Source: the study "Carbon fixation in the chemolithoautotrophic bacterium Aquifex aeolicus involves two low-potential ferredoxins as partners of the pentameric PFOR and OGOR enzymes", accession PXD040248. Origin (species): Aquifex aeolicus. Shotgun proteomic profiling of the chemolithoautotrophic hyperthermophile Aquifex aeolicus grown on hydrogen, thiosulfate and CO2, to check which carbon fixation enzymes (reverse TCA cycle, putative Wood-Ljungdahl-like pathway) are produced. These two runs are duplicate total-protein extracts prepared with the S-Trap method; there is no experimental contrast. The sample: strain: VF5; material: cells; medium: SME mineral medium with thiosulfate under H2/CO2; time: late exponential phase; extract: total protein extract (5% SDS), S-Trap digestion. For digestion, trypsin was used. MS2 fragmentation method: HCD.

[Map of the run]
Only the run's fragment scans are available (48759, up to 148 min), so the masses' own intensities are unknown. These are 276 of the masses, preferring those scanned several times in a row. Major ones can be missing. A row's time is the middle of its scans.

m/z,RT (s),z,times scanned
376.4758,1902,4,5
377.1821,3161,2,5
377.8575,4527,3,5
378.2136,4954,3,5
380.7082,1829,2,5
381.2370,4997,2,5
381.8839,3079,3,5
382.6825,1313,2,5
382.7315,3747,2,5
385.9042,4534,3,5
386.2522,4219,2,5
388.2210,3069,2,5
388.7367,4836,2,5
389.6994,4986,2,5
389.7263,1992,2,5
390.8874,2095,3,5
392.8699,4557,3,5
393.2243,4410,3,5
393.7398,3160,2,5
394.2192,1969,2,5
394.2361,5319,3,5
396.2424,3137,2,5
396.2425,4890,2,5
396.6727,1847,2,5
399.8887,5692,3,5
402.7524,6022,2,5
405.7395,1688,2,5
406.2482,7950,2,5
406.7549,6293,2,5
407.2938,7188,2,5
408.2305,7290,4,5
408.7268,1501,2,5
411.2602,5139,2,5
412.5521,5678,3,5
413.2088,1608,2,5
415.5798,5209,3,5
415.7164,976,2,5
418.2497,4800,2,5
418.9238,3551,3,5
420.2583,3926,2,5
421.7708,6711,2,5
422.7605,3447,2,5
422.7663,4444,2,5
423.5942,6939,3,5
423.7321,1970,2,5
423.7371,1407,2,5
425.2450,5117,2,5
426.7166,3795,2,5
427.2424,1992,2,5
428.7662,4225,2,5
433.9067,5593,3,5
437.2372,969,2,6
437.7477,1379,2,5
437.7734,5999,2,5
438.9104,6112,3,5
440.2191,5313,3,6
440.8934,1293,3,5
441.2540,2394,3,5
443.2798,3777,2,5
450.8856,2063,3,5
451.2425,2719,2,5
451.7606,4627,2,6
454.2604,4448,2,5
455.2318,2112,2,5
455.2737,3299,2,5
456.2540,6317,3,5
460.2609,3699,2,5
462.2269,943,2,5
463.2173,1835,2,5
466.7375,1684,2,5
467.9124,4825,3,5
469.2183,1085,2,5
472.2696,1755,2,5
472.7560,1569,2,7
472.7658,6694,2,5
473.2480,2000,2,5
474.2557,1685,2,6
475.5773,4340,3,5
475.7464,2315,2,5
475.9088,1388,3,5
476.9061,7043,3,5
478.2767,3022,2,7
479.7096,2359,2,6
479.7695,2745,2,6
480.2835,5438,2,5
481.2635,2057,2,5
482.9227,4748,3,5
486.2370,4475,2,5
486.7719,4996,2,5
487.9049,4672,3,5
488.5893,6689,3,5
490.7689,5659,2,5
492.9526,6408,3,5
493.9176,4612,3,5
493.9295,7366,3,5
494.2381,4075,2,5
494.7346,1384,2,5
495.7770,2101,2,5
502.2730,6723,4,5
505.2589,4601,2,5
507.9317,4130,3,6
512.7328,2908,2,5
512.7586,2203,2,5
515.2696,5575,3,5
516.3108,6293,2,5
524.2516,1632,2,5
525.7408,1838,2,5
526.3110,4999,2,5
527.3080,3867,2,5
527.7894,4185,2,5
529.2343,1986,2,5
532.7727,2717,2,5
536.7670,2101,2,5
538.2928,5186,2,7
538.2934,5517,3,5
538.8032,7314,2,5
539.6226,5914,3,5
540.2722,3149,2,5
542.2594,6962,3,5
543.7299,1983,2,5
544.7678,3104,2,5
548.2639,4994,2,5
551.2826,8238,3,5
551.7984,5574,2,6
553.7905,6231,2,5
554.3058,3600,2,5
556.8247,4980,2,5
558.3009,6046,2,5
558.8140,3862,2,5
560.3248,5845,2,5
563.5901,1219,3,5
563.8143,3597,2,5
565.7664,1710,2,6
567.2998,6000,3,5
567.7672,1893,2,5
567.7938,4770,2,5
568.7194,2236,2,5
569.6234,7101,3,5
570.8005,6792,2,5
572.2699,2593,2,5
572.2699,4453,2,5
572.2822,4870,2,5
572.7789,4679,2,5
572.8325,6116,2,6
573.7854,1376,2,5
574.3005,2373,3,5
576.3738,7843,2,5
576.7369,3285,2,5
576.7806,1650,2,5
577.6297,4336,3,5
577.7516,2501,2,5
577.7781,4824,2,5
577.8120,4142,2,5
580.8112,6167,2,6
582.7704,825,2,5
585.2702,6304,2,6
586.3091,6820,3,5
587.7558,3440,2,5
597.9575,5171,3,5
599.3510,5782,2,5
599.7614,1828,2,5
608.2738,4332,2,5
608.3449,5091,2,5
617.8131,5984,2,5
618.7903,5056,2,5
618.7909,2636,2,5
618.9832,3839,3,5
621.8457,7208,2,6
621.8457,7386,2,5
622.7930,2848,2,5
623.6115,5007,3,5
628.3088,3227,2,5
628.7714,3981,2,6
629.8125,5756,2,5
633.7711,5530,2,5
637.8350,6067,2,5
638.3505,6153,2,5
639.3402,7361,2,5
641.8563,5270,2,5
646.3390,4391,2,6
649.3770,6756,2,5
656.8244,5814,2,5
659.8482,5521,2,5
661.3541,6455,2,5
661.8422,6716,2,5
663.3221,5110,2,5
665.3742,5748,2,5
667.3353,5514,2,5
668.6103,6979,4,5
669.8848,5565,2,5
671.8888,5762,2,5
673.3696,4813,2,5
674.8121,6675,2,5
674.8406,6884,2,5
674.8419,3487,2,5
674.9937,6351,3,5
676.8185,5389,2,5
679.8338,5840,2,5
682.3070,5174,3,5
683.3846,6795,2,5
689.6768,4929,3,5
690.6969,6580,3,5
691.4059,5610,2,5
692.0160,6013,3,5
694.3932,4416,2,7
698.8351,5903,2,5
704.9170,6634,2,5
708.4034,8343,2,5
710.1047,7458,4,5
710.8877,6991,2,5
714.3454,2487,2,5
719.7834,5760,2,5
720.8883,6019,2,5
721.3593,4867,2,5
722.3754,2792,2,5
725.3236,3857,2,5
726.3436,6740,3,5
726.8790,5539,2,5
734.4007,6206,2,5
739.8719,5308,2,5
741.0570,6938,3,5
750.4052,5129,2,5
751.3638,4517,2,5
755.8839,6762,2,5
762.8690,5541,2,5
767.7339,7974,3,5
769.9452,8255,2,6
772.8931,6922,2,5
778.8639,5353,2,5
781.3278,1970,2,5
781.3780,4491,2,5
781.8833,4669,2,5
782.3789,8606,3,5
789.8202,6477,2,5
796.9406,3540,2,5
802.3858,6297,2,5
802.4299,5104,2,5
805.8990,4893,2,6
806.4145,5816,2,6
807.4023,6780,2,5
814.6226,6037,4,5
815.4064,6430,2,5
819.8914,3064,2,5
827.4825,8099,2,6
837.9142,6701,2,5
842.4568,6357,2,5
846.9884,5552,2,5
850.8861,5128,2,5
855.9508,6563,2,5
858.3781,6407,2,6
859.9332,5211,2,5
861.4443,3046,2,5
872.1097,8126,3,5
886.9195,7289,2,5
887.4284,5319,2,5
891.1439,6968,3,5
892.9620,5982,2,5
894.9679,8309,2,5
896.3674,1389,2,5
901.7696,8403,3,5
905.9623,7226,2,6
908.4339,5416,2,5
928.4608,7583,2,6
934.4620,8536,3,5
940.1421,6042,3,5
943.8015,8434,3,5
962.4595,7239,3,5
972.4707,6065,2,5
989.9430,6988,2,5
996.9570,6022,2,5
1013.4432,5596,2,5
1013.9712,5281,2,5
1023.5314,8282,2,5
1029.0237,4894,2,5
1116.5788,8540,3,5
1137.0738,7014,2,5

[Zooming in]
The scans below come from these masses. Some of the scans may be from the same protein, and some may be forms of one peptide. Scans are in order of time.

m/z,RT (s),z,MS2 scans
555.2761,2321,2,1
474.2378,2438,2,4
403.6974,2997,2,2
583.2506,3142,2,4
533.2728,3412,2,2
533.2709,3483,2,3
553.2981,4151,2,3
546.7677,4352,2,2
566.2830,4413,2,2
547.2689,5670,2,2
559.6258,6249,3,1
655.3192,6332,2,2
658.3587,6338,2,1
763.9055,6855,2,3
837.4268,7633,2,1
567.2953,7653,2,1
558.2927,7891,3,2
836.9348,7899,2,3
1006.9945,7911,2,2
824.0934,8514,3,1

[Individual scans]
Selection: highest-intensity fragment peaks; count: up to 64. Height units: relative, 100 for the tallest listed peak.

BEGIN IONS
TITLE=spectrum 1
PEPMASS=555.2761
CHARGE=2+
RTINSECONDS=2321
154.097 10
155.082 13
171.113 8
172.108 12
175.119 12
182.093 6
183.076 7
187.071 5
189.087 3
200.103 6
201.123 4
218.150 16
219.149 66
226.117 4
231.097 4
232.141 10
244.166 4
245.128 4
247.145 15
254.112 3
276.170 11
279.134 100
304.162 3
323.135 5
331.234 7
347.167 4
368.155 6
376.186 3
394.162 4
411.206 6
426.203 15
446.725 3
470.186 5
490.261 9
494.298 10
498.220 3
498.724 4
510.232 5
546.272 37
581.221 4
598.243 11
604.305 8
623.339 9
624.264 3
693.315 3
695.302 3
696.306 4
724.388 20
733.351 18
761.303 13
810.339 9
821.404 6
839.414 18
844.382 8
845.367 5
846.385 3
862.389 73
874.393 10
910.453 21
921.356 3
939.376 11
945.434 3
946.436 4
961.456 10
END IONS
Assignment: QAADTEYLAK 0.99
Peaks accounted for: y2 = 218.15 | y3 = 331.23 | y4 = 494.30 | y5 = 623.34 | y6 = 724.39 | y7 = 839.41 | y8 = 910.45 | b2 = 200.10 | y2-NH3 = 201.12 | y7-H2O = 821.40 | y7-H2O 2+ = 411.21 | y8-H2O 2+ = 446.73 | b2-H2O = 182.09 | b2-NH3 = 183.08 | b3-NH3 = 254.11 | b4-H2O = 368.16 | b5-NH3 = 470.19 | b6-H2O = 598.24 | b7-H2O = 761.30 | b8-H2O = 874.39 | b9-H2O = 945.43 | a2 = 172.11 | parent-H2O 2+ = 546.27 | internal TEY = 394.16 | b9-H2O isotope = 946.44
Probably mixed in: FVEENSVER/2 at m/z 554.77, with y1 = 175.12 | b2 = 247.15 | y2 = 304.16 | b3 = 376.19 | y4 = 490.26 | y5 = 604.31 | y6 = 733.35 | y7 = 862.39 | y8 = 961.46

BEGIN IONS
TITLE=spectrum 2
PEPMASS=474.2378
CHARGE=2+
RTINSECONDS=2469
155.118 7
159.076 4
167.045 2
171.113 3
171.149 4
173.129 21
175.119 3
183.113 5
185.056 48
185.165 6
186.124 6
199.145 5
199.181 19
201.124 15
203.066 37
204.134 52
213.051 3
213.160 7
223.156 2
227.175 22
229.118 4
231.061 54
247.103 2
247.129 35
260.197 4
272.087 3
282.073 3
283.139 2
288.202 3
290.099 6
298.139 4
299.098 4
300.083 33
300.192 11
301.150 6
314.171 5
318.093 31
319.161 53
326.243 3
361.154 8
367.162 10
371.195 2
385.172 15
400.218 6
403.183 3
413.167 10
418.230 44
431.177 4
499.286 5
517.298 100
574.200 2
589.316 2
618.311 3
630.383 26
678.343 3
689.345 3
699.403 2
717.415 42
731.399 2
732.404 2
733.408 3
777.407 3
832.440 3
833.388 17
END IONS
Assignment: DDSIVVDGK 0.99
Peaks accounted for: y2 = 204.13 | y3 = 319.16 | y4 = 418.23 | y5 = 517.30 | y6 = 630.38 | y7 = 717.42 | y8 = 832.44 | b2 = 231.06 | b3 = 318.09 | b4 = 431.18 | y2-H2O = 186.12 | y3-H2O = 301.15 | y4-H2O = 400.22 | y5-H2O = 499.29 | y7-H2O = 699.40 | b2-H2O = 213.05 | b3-H2O = 300.08 | b4-H2O = 413.17 | a2 = 203.07 | a3 = 290.10 | a4 = 403.18 | internal VV-CO = 171.15 | internal SI-CO = 173.13 | internal SI-H2O = 183.11 | internal IV-CO = 185.17 | internal VV = 199.15 | internal SI = 201.12 | internal IV = 213.16 | internal SIV = 300.19 | internal VVD = 314.17 | internal VVDG = 371.20

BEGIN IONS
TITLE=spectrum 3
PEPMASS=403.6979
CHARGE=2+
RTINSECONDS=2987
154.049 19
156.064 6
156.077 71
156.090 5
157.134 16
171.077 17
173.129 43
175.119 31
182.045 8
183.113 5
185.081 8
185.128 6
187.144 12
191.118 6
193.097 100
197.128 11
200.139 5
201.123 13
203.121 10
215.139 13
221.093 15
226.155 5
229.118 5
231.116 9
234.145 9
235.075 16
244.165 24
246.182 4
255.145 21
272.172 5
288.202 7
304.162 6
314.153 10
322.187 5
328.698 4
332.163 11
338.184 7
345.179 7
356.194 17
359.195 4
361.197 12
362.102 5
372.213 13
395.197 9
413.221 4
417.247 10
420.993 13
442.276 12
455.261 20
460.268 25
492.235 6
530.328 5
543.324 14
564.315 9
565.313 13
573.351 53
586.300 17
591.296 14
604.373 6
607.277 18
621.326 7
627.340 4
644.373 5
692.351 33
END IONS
Assignment: GYMVTVH 0.99
Peaks accounted for: y1 = 156.08 | y2 = 255.15 | y3 = 356.19 | y4 = 455.26 | y5 = 586.30 | b2 = 221.09 | y3-H2O = 338.18 | a2 = 193.10 | internal MVT-H2O = 314.15 | internal MVT = 332.16

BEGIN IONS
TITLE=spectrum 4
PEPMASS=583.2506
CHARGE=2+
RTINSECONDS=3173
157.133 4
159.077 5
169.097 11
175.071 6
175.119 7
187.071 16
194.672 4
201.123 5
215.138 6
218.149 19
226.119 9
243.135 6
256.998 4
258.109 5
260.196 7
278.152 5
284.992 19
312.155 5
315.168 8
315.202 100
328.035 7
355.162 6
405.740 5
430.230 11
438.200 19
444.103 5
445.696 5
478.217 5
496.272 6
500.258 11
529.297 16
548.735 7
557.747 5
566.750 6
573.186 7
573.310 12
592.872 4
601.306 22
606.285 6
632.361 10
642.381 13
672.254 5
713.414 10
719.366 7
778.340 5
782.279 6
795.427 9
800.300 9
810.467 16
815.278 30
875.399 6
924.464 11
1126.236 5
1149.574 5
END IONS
Assignment: no confident match

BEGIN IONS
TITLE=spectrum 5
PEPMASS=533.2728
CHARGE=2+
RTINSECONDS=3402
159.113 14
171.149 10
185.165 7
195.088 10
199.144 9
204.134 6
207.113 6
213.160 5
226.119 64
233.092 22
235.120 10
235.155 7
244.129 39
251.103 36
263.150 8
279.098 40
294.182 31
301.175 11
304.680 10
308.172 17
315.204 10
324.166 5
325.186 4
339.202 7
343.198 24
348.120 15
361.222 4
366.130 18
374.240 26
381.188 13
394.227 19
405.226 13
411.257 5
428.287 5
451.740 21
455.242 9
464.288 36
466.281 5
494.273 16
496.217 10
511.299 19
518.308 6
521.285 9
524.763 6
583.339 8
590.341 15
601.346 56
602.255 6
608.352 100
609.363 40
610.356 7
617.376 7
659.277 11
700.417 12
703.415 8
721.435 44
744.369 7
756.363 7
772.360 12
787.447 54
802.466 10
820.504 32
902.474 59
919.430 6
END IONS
Assignment: YDSVHGIFK 0.99
Peaks accounted for: y2 = 294.18 | y4 = 464.29 | y5 = 601.35 | y5 2+ = 301.18 | y6 = 700.42 | y7 = 787.45 | y7 2+ = 394.23 | y8 = 902.47 | y8 2+ = 451.74 | b2 = 279.10 | b3 = 366.13 | b5 = 602.26 | b6 = 659.28 | b7 = 772.36 | b8 = 919.43 | b3-H2O = 348.12 | a2 = 251.10 | a7 = 744.37 | parent-NH3 2+ = 524.76 | internal HGI = 308.17 | internal SVH = 324.17 | internal SVHG = 381.19 | internal HGIF = 455.24

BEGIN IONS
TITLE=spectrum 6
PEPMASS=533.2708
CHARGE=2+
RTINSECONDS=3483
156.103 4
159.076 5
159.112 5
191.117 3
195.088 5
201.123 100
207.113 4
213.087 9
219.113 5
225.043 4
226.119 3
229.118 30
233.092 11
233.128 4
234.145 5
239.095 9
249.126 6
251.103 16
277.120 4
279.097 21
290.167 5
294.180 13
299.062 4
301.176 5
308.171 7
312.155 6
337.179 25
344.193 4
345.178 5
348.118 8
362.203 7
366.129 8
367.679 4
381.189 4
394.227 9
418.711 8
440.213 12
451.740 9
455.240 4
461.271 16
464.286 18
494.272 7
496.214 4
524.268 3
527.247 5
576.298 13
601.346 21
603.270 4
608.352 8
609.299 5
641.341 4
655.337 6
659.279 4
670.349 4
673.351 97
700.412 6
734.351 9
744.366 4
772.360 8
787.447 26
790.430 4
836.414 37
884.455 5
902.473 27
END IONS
Same precursor as scan 5. Recurring here: that scan's y4, y5, y5 2+, y6, y7, y7 2+, y8 and y8 2+.
Assignment: YDSVHGIFK 0.99
Peaks accounted for: y2 = 294.18 | y4 = 464.29 | y5 = 601.35 | y5 2+ = 301.18 | y6 = 700.41 | y7 = 787.45 | y7 2+ = 394.23 | y8 = 902.47 | y8 2+ = 451.74 | b2 = 279.10 | b3 = 366.13 | b6 = 659.28 | b7 = 772.36 | y8-H2O = 884.46 | b3-H2O = 348.12 | a2 = 251.10 | a7 = 744.37 | parent-H2O 2+ = 524.27 | internal HGI = 308.17 | internal SVHG = 381.19 | internal HGIF = 455.24

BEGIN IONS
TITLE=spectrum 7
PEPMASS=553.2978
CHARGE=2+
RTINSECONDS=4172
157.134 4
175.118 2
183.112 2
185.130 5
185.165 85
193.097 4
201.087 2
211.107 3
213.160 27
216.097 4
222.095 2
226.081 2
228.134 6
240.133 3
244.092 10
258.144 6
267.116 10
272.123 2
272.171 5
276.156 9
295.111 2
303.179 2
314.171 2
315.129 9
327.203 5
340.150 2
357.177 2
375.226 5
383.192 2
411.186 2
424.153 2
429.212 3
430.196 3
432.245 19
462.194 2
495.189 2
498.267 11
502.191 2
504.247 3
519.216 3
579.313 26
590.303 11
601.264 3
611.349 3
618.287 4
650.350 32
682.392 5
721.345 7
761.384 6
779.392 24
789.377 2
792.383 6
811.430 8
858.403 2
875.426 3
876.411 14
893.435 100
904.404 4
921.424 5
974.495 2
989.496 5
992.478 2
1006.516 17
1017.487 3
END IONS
Assignment: VLNEAFGVEK 0.99
Peaks accounted for: y2 = 276.16 | y3 = 375.23 | y4 = 432.25 | y5 = 579.31 | y6 = 650.35 | y7 = 779.39 | y8 = 893.44 | y9 = 1006.52 | b2 = 213.16 | b3 = 327.20 | y2-H2O = 258.14 | y7-H2O = 761.38 | y8-H2O = 875.43 | y8-NH3 = 876.41 | y9-NH3 = 989.50 | a2 = 185.17 | internal EA = 201.09 | internal NE-CO = 216.10 | internal NE-H2O = 226.08 | internal LN = 228.13 | internal NE = 244.09 | internal NEA = 315.13 | internal LNE = 357.18 | internal NEAF = 462.19
Probably mixed in: MYEAIPEPR/2 at m/z 553.27, with y1 = 175.12 | y2 = 272.17 | b2 = 295.11 | b3 = 424.15 | b4 = 495.19 | y4 = 498.27 | y5 = 611.35 | y7 = 811.43 | y8 = 974.50

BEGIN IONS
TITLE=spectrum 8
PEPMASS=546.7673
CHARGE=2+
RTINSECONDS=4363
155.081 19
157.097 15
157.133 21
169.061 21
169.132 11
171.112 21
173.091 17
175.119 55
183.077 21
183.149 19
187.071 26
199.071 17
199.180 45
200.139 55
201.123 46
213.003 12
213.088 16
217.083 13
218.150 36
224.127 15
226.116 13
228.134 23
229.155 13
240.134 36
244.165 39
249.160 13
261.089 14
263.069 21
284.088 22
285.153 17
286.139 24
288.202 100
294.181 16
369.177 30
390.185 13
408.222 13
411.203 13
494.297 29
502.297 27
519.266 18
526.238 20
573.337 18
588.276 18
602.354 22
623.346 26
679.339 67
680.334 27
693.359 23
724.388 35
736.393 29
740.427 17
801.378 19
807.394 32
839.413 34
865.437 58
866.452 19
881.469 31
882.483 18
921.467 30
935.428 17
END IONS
Against scan 1, the neutral mass is about 17.02 Da lighter. Recurring here: that scan's y2, y4, y5, y6 and y7.
Assignment: [-17.0265]-QAADTEYLAK 0.90
Peaks accounted for: y2 = 218.15 | y4 = 494.30 | y5 = 623.35 | y6 = 724.39 | y7 = 839.41 | b2 = 183.08 | y2-H2O = 200.14 | y2-NH3 = 201.12 | y7-H2O 2+ = 411.20 | a2 = 155.08 | a3 = 226.12

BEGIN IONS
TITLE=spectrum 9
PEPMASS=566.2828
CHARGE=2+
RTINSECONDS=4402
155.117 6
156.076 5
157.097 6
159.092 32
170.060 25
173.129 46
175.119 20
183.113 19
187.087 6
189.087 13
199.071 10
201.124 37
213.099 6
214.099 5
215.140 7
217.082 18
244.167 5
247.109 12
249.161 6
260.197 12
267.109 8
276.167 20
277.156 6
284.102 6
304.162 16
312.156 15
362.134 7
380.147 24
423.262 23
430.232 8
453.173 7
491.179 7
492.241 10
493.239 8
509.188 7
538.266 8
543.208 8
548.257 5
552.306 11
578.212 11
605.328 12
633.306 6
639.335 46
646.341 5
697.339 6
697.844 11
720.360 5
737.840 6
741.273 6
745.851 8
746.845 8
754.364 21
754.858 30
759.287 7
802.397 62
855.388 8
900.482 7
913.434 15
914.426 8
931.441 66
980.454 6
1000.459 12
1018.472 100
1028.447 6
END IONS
Assignment: LSEYSEYIK 0.99
Peaks accounted for: y2 = 260.20 | y3 = 423.26 | y4 = 552.31 | y5 = 639.34 | y6 = 802.40 | y7 = 931.44 | y8 = 1018.47 | b2 = 201.12 | y7-H2O = 913.43 | y7-NH3 = 914.43 | y8-H2O = 1000.46 | b2-H2O = 183.11 | b3-H2O = 312.16 | a2 = 173.13 | internal SE-CO = 189.09 | internal SE-H2O = 199.07 | internal SE = 217.08 | internal YI-CO = 249.16 | internal YI = 277.16 | internal SEY-H2O = 362.13 | internal SEY = 380.15 | internal EYSE = 509.19 | internal YSEY = 543.21

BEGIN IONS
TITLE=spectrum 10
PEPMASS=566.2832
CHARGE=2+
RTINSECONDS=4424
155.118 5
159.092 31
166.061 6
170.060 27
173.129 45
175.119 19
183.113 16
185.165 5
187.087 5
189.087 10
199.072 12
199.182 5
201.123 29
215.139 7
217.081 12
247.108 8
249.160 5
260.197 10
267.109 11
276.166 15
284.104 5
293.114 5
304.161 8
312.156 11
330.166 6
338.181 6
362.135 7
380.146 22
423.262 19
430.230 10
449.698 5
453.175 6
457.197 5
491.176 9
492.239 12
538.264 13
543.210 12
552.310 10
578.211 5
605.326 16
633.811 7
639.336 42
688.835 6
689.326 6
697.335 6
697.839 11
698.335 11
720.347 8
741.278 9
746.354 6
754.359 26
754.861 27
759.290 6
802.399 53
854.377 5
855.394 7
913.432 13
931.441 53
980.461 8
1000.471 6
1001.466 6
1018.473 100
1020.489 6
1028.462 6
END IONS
Same precursor as scan 9 and at about the same time. Recurring here: scan 9's b2, y2, y3, y5, y6, y7 and y8.
Assignment: LSEYSEYIK 0.99
Peaks accounted for: y2 = 260.20 | y3 = 423.26 | y5 = 639.34 | y6 = 802.40 | y7 = 931.44 | y8 = 1018.47 | b2 = 201.12 | b3 = 330.17 | y7-H2O = 913.43 | y8-H2O = 1000.47 | b2-H2O = 183.11 | b3-H2O = 312.16 | a2 = 173.13 | internal SE-CO = 189.09 | internal SE-H2O = 199.07 | internal SE = 217.08 | internal EY = 293.11 | internal SEY-H2O = 362.14 | internal SEY = 380.15 | internal YSEY = 543.21 | y8-H2O isotope = 1001.47

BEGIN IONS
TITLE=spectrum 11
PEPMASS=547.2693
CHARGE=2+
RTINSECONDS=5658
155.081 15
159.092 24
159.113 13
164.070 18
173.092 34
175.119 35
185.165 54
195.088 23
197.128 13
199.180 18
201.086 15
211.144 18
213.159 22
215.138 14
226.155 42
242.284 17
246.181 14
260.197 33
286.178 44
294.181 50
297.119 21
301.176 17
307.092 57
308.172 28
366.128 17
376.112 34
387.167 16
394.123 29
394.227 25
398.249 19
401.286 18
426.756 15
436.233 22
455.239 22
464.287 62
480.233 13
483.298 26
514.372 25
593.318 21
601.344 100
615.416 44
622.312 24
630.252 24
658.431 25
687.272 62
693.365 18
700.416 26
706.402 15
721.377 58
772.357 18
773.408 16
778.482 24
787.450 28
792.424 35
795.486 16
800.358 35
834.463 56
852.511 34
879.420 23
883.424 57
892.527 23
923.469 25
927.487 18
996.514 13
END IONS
Relative to scan 5, this peptide measures about 27.99 Da heavier. Recurring here: that scan's y2, y4, y5, y5 2+, y6, y7 and y7 2+. Shifted by that mass: scan 5's b2 to 307.09, b3 to 394.12, b5 to 630.25, b6 to 687.27, b7 to 800.36.
Assignment: [+27.9949]-YDSVHGIFK 0.80
Peaks accounted for: y2 = 294.18 | y4 = 464.29 | y5 = 601.34 | y5 2+ = 301.18 | y6 = 700.42 | y7 = 787.45 | y7 2+ = 394.23 | b2 = 307.09 | b3 = 394.12 | b5 = 630.25 | b6 = 687.27 | b7 = 800.36 | b3-H2O = 376.11 | a1 = 164.07 | a3 = 366.13 | a7 = 772.36 | internal HGI = 308.17 | internal HGIF = 455.24

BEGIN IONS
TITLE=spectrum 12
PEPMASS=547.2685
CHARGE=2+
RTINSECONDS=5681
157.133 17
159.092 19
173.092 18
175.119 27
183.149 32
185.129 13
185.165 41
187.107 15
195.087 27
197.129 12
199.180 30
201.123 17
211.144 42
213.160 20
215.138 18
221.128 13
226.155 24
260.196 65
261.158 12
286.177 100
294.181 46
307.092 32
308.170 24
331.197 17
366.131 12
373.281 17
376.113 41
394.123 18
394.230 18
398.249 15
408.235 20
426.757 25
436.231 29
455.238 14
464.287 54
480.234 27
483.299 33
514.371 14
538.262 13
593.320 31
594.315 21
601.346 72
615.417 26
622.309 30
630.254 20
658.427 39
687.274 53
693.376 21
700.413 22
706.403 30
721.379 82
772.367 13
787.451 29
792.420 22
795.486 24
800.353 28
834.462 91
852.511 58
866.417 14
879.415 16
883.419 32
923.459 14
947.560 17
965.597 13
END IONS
Relative to scan 5, this peptide measures about 27.99 Da heavier. Recurring here: scan 5's y2, y4, y5, y6, y7 and y7 2+. Shifted by that mass: scan 5's b2 to 307.09, b3 to 394.12, b5 to 630.25, b6 to 687.27, b7 to 800.35.
Assignment: [+27.9949]-YDSVHGIFK 0.85
Peaks accounted for: y2 = 294.18 | y4 = 464.29 | y5 = 601.35 | y6 = 700.41 | y7 = 787.45 | y7 2+ = 394.23 | b2 = 307.09 | b3 = 394.12 | b5 = 630.25 | b6 = 687.27 | b7 = 800.35 | b3-H2O = 376.11 | a3 = 366.13 | a7 = 772.37 | parent-H2O 2+ = 538.26 | internal HGI = 308.17 | internal HGIF = 455.24

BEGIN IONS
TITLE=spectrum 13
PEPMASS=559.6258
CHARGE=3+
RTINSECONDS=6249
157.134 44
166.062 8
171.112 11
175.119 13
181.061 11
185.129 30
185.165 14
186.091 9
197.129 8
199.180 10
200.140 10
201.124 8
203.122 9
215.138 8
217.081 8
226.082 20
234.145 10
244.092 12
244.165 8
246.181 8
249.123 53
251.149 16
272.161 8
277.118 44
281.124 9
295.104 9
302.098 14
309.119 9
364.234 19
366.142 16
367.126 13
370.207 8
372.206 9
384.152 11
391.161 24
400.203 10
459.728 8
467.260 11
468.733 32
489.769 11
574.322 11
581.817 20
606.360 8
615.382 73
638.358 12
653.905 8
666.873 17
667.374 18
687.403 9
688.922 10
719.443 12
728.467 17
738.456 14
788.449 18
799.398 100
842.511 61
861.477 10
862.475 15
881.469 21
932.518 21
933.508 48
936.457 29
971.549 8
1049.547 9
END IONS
Assignment: ENTGLLLHPYFSASK 0.99
Peaks accounted for: y2 = 234.15 | y7 = 799.40 | y7 2+ = 400.20 | y8 = 936.46 | y8 2+ = 468.73 | y9 = 1049.55 | y10 2+ = 581.82 | y11 2+ = 638.36 | y12 2+ = 666.87 | b2 = 244.09 | y8-H2O 2+ = 459.73 | b2-H2O = 226.08 | b4-H2O = 384.15 | internal TGL = 272.16 | internal LLH = 364.23 | y12 2+ isotope = 667.37

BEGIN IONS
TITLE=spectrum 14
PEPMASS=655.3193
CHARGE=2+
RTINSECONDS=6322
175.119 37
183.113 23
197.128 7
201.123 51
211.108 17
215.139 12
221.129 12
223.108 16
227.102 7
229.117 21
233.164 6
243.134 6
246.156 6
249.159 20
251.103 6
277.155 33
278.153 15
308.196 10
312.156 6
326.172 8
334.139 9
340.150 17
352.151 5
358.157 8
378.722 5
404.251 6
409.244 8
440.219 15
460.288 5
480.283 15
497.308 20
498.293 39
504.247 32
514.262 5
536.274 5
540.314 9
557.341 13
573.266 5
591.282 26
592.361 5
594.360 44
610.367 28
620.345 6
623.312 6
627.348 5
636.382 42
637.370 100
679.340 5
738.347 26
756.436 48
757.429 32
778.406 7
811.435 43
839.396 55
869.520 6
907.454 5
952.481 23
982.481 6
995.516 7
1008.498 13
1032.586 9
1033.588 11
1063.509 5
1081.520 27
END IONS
Assignment: EVELTFSPEMK 0.99
Peaks accounted for: y2 = 278.15 | y4 = 504.25 | y5 = 591.28 | y6 = 738.35 | y7 = 839.40 | y8 = 952.48 | y9 = 1081.52 | b2 = 229.12 | b3 = 358.16 | y5-H2O = 573.27 | y9-H2O = 1063.51 | b2-H2O = 211.11 | b3-H2O = 340.15 | a2 = 201.12
Probably mixed in: IYYIPATQIAR/2 at m/z 654.87, with y1 = 175.12 | y2 = 246.16 | b2 = 277.16 | b3 = 440.22 | y7 = 756.44 | y8 = 869.52 | y9 = 1032.59

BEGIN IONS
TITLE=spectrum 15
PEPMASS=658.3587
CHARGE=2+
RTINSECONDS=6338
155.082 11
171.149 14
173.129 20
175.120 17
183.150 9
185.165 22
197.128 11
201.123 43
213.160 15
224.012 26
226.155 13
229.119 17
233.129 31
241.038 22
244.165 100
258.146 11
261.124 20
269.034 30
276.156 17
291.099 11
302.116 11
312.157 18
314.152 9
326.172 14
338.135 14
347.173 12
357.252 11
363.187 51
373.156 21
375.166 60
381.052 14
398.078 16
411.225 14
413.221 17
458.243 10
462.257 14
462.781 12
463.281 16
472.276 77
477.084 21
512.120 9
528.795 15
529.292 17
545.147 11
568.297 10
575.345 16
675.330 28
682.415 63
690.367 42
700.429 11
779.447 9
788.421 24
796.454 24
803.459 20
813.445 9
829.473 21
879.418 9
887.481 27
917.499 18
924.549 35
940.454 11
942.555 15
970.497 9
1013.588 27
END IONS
Assignment: DITVVLGVNEEK 0.85
Peaks accounted for: y2 = 276.16 | y6 = 675.33 | y7 = 788.42 | y8 = 887.48 | b2 = 229.12 | y2-H2O = 258.15 | b3-H2O = 312.16 | b4-H2O = 411.23 | a2 = 201.12

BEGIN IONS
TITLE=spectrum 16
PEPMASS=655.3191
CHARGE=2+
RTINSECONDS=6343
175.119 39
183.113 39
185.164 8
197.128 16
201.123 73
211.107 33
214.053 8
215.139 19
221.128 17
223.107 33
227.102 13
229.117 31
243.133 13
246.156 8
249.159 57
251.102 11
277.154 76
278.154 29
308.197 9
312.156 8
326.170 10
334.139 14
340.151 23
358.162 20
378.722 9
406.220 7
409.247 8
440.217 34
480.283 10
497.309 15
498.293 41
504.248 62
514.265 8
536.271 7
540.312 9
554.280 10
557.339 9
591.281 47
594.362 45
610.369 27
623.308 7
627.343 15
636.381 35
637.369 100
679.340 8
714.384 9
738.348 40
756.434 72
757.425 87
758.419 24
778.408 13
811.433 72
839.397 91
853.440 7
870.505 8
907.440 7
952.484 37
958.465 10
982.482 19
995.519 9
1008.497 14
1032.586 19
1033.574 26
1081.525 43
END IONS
Same precursor as scan 14 and at about the same time. Shared peaks include scan 14's b3, y2, y4, y5, y6, y7, y8 and y9.
Assignment: EVELTFSPEMK 0.99
Peaks accounted for: y2 = 278.15 | y4 = 504.25 | y5 = 591.28 | y6 = 738.35 | y7 = 839.40 | y8 = 952.48 | y9 = 1081.53 | b2 = 229.12 | b3 = 358.16 | b2-H2O = 211.11 | b3-H2O = 340.15 | b5-H2O = 554.28 | a2 = 201.12

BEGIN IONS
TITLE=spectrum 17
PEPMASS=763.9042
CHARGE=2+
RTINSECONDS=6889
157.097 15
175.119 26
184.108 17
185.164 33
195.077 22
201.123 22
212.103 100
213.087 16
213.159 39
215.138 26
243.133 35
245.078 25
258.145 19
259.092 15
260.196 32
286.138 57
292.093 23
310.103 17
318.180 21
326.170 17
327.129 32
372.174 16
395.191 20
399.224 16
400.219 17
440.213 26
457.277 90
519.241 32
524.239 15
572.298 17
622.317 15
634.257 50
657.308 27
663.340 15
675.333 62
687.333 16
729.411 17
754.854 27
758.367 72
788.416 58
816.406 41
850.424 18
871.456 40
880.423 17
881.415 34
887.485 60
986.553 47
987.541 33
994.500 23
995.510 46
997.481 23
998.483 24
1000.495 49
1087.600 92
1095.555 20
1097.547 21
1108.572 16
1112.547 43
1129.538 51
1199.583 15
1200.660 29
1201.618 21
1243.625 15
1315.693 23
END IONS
Against scan 15, this peptide measures about 211.09 Da heavier. Recurring here: that scan's y6, y7 and y8. Moved by the same mass: scan 15's b2 to 440.21 (b4 here).
Assignment: NPDITVVLGVNEEK 0.99
Peaks accounted for: y4 = 519.24 | y6 = 675.33 | y7 = 788.42 | y8 = 887.49 | y9 = 986.55 | y10 = 1087.60 | b2 = 212.10 | b3 = 327.13 | b4 = 440.21 | y2-H2O = 258.15 | b2-NH3 = 195.08 | b3-NH3 = 310.10 | b5-NH3 = 524.24 | b6-H2O = 622.32 | a2 = 184.11 | internal PDI = 326.17

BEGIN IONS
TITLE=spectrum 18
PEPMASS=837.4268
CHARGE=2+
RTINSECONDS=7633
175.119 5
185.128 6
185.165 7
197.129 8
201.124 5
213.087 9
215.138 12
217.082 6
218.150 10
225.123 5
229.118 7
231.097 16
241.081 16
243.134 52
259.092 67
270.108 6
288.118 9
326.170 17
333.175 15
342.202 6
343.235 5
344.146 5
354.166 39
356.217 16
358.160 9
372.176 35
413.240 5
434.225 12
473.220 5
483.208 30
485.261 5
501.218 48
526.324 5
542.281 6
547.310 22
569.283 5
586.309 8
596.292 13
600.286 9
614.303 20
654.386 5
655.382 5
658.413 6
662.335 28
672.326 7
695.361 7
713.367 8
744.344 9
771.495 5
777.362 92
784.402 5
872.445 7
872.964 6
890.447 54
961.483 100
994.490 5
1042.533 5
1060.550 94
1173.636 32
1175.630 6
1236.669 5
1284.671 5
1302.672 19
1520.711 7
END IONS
Assignment: EEIEIVAIN[+0.9840]DLTDAK 0.99
Peaks accounted for: y2 = 218.15 | y3 = 333.18 | y4 = 434.23 | y5 = 547.31 | y6 = 662.34 | y7 = 777.36 | y8 = 890.45 | y9 = 961.48 | y10 = 1060.55 | y11 = 1173.64 | y12 = 1302.67 | b2 = 259.09 | b3 = 372.18 | b4 = 501.22 | b5 = 614.30 | b6 = 713.37 | b7 = 784.40 | y2-NH3 = 201.12 | y10-H2O = 1042.53 | y12-H2O = 1284.67 | b2-H2O = 241.08 | b3-H2O = 354.17 | b4-H2O = 483.21 | b5-H2O = 596.29 | b6-H2O = 695.36 | a2 = 231.10 | a4 = 473.22 | a5 = 586.31 | internal AI = 185.13 | internal LT-H2O = 197.13 | internal LT = 215.14 | internal TD = 217.08 | internal EI-H2O = 225.12 | internal IN[+0.9840] = 229.12 | internal EI = 243.13 | internal TDA-H2O = 270.11 | internal TDA = 288.12 | internal EIV = 342.20 | internal IN[+0.9840]D = 344.15 | internal IEI = 356.22 | internal EIVA = 413.24 | internal EIEI = 485.26

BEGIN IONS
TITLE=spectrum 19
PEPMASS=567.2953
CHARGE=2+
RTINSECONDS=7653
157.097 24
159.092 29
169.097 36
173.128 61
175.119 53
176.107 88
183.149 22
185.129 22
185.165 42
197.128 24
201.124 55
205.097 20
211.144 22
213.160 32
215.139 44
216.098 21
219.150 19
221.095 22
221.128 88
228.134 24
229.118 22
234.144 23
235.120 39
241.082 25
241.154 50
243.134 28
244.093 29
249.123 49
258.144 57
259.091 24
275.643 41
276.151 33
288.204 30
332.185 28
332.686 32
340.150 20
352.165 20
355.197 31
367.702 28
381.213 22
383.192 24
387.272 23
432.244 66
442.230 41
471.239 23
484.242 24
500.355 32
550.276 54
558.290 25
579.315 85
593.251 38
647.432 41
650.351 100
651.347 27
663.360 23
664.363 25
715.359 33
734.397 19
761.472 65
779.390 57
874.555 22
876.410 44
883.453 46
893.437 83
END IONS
Against scan 7, this peptide measures about 27.99 Da heavier. The peaks in common include scan 7's y2, y4, y5, y6, y7 and y8. Moved by the same mass: scan 7's b2 to 241.15, b3 to 355.20.
Assignment: [+27.9949]-VLNEAFGVEK 0.80
Peaks accounted for: y2 = 276.15 | y4 = 432.24 | y5 = 579.32 | y6 = 650.35 | y7 = 779.39 | y8 = 893.44 | b2 = 241.15 | b3 = 355.20 | b4 = 484.24 | y2-H2O = 258.14 | y8-NH3 = 876.41 | a2 = 213.16 | parent-H2O 2+ = 558.29

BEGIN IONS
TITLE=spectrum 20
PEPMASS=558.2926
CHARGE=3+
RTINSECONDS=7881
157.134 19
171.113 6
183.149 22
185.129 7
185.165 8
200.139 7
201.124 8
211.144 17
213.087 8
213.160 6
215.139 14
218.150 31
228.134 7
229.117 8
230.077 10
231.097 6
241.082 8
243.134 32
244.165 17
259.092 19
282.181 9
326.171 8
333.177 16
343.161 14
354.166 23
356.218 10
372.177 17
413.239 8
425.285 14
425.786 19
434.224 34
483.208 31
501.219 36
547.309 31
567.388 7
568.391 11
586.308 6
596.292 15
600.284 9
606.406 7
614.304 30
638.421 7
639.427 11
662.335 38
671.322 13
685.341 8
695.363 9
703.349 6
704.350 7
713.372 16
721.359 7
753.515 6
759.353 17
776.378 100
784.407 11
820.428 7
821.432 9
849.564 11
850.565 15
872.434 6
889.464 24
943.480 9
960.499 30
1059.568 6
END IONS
Against scan 18, the neutral mass is about 0.98 Da lighter. The peaks in common include scan 18's b5, b6, b7, y2, y3, y4, y5 and y6. Moved by the same mass: that scan's y7 to 776.38, y8 to 889.46, y9 to 960.50, y10 to 1059.57.
Assignment: EEIEIVAINDLTDAK 0.99
Peaks accounted for: y2 = 218.15 | y3 = 333.18 | y4 = 434.22 | y5 = 547.31 | y6 = 662.34 | y7 = 776.38 | y8 = 889.46 | y9 = 960.50 | y10 = 1059.57 | b2 = 259.09 | b3 = 372.18 | b4 = 501.22 | b5 = 614.30 | b6 = 713.37 | b7 = 784.41 | y2-H2O = 200.14 | y2-NH3 = 201.12 | y7-NH3 = 759.35 | y8-NH3 = 872.43 | y9-NH3 = 943.48 | b2-H2O = 241.08 | b3-H2O = 354.17 | b4-H2O = 483.21 | b5-H2O = 596.29 | b6-H2O = 695.36 | a2 = 231.10 | a5 = 586.31 | internal AI-CO = 157.13 | internal VA = 171.11 | internal AI = 185.13 | internal IV-CO = 185.17 | internal IV = 213.16 | internal LT = 215.14 | internal IN = 228.13 | internal DL = 229.12 | internal ND = 230.08 | internal EI = 243.13 | internal IND = 343.16 | internal IEI = 356.22 | internal EIVA = 413.24

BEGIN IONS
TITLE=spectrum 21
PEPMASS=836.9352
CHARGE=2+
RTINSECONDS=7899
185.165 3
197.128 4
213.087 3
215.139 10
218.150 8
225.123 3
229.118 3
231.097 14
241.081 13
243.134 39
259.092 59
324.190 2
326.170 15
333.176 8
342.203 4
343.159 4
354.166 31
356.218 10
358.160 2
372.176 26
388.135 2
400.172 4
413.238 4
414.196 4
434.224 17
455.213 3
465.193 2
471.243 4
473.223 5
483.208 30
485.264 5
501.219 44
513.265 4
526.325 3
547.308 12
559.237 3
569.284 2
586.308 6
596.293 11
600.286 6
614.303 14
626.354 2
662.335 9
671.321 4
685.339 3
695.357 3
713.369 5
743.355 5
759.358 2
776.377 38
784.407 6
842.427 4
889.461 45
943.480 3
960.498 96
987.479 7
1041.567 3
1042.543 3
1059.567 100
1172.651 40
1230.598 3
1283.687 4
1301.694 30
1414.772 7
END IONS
The same neutral mass as scan 20, in a different charge state and at about the same time. Shared peaks include scan 20's y3, y4, y5, y6, y7, y8, y9 and y10.
Assignment: EEIEIVAINDLTDAK 0.99
Peaks accounted for: y2 = 218.15 | y3 = 333.18 | y4 = 434.22 | y5 = 547.31 | y6 = 662.34 | y7 = 776.38 | y8 = 889.46 | y9 = 960.50 | y10 = 1059.57 | y11 = 1172.65 | y12 = 1301.69 | y13 = 1414.77 | b2 = 259.09 | b3 = 372.18 | b4 = 501.22 | b5 = 614.30 | b6 = 713.37 | b7 = 784.41 | y7-NH3 = 759.36 | y9-NH3 = 943.48 | y10-NH3 = 1042.54 | y12-H2O = 1283.69 | b2-H2O = 241.08 | b3-H2O = 354.17 | b4-H2O = 483.21 | b5-H2O = 596.29 | b6-H2O = 695.36 | a2 = 231.10 | a4 = 473.22 | a5 = 586.31 | internal LT-H2O = 197.13 | internal LT = 215.14 | internal EI-H2O = 225.12 | internal DL = 229.12 | internal EI = 243.13 | internal EIV-H2O = 324.19 | internal EIV = 342.20 | internal IND = 343.16 | internal IEI = 356.22 | internal EIVA = 413.24 | internal AIND = 414.20

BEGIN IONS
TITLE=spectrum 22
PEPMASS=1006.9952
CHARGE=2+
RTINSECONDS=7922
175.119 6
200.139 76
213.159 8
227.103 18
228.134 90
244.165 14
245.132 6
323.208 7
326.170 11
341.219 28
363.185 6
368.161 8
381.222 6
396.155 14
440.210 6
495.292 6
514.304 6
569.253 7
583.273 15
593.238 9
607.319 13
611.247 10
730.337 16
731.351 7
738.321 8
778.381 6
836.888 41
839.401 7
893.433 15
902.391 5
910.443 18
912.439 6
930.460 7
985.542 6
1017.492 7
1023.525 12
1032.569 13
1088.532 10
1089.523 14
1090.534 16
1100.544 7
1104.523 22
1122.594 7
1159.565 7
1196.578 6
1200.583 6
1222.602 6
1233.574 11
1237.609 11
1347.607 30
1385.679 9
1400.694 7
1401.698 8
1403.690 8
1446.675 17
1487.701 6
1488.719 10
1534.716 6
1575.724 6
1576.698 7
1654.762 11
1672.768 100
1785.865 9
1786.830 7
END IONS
Assignment: NILPEVNESSSLFGYTDK 0.99
Peaks accounted for: y3 = 363.19 | y5 = 583.27 | y6 = 730.34 | y8 = 930.46 | y9 = 1017.49 | y10 = 1104.52 | y11 = 1233.57 | y12 = 1347.61 | y13 = 1446.68 | y14 = 1575.72 | y15 = 1672.77 | y15 2+ = 836.89 | y16 = 1785.87 | y16 2+ = 893.43 | b2 = 228.13 | b3 = 341.22 | y8-H2O = 912.44 | y15-H2O = 1654.76 | b3-H2O = 323.21 | a2 = 200.14 | internal PE = 227.10 | internal PEV = 326.17 | internal FGY = 368.16 | internal PEVNE = 569.25

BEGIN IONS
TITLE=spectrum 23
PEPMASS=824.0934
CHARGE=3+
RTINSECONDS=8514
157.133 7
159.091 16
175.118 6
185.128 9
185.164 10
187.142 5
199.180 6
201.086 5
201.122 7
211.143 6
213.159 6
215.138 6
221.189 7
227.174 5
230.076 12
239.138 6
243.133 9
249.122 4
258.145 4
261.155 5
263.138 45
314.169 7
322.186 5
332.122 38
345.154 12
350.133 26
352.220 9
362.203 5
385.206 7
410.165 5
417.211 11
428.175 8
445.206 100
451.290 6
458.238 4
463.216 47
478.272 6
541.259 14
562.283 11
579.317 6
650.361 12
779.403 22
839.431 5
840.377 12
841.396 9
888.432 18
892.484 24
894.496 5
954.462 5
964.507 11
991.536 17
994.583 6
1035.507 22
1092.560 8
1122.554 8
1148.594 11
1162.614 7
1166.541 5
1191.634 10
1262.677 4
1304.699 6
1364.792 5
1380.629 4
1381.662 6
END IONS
Assignment: DPSQIPWGDLGVDVVIEATGVFR 0.99
Peaks accounted for: y1 = 175.12 | y2 = 322.19 | y4 = 478.27 | y5 = 579.32 | y6 = 650.36 | y7 = 779.40 | y8 = 892.48 | y9 = 991.54 | y12 = 1304.70 | b4 = 428.18 | b5 = 541.26 | b11 = 1166.54 | b13 = 1380.63 | b4-H2O = 410.17 | imm(W) = 159.09

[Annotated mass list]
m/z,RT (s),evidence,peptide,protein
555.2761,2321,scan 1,QAADTEYLAK,glpK
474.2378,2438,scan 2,DDSIVVDGK,gap
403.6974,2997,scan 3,GYMVTVH,gap
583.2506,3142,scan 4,unlabelled,-
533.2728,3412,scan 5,YDSVHGIFK,gap
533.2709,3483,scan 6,YDSVHGIFK,gap
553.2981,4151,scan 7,VLNEAFGVEK,gap
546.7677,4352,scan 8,[-17.0265]-QAADTEYLAK,glpK
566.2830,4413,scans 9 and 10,LSEYSEYIK,glpK
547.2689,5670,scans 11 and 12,[+27.9949]-YDSVHGIFK,gap
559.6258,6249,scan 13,ENTGLLLHPYFSASK,glpK
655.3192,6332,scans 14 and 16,EVELTFSPEMK,glpK
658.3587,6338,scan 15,DITVVLGVNEEK,gap
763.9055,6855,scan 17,NPDITVVLGVNEEK,gap
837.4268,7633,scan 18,EEIEIVAIN[+0.9840]DLTDAK,gap
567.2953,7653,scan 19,[+27.9949]-VLNEAFGVEK (uncertain),"gap, if the peptide is right"
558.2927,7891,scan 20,EEIEIVAINDLTDAK,gap
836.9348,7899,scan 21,EEIEIVAINDLTDAK,gap
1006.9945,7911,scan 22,NILPEVNESSSLFGYTDK,glpK
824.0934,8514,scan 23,DPSQIPWGDLGVDVVIEATGVFR,gap

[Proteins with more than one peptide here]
- Scans 1, 8, 9, 10, 13, 14, 16 and 22: 5 peptides of Glycerol kinase (glpK, O66746). These scans cover residues 111-134, 206-223, 317-326 and 458-468 of its 492 residues.
- Scans 2, 3, 5, 6, 7, 12, 15, 17, 18, 20, 21 and 23: 8 peptides of Glyceraldehyde-3-phosphate dehydrogenase (gap, O67161). These scans cover residues 25-39, 47-55, 62-70, 79-101, 125-138 and 163-179 of its 342 residues. Scans 11 and 19 may belong here too.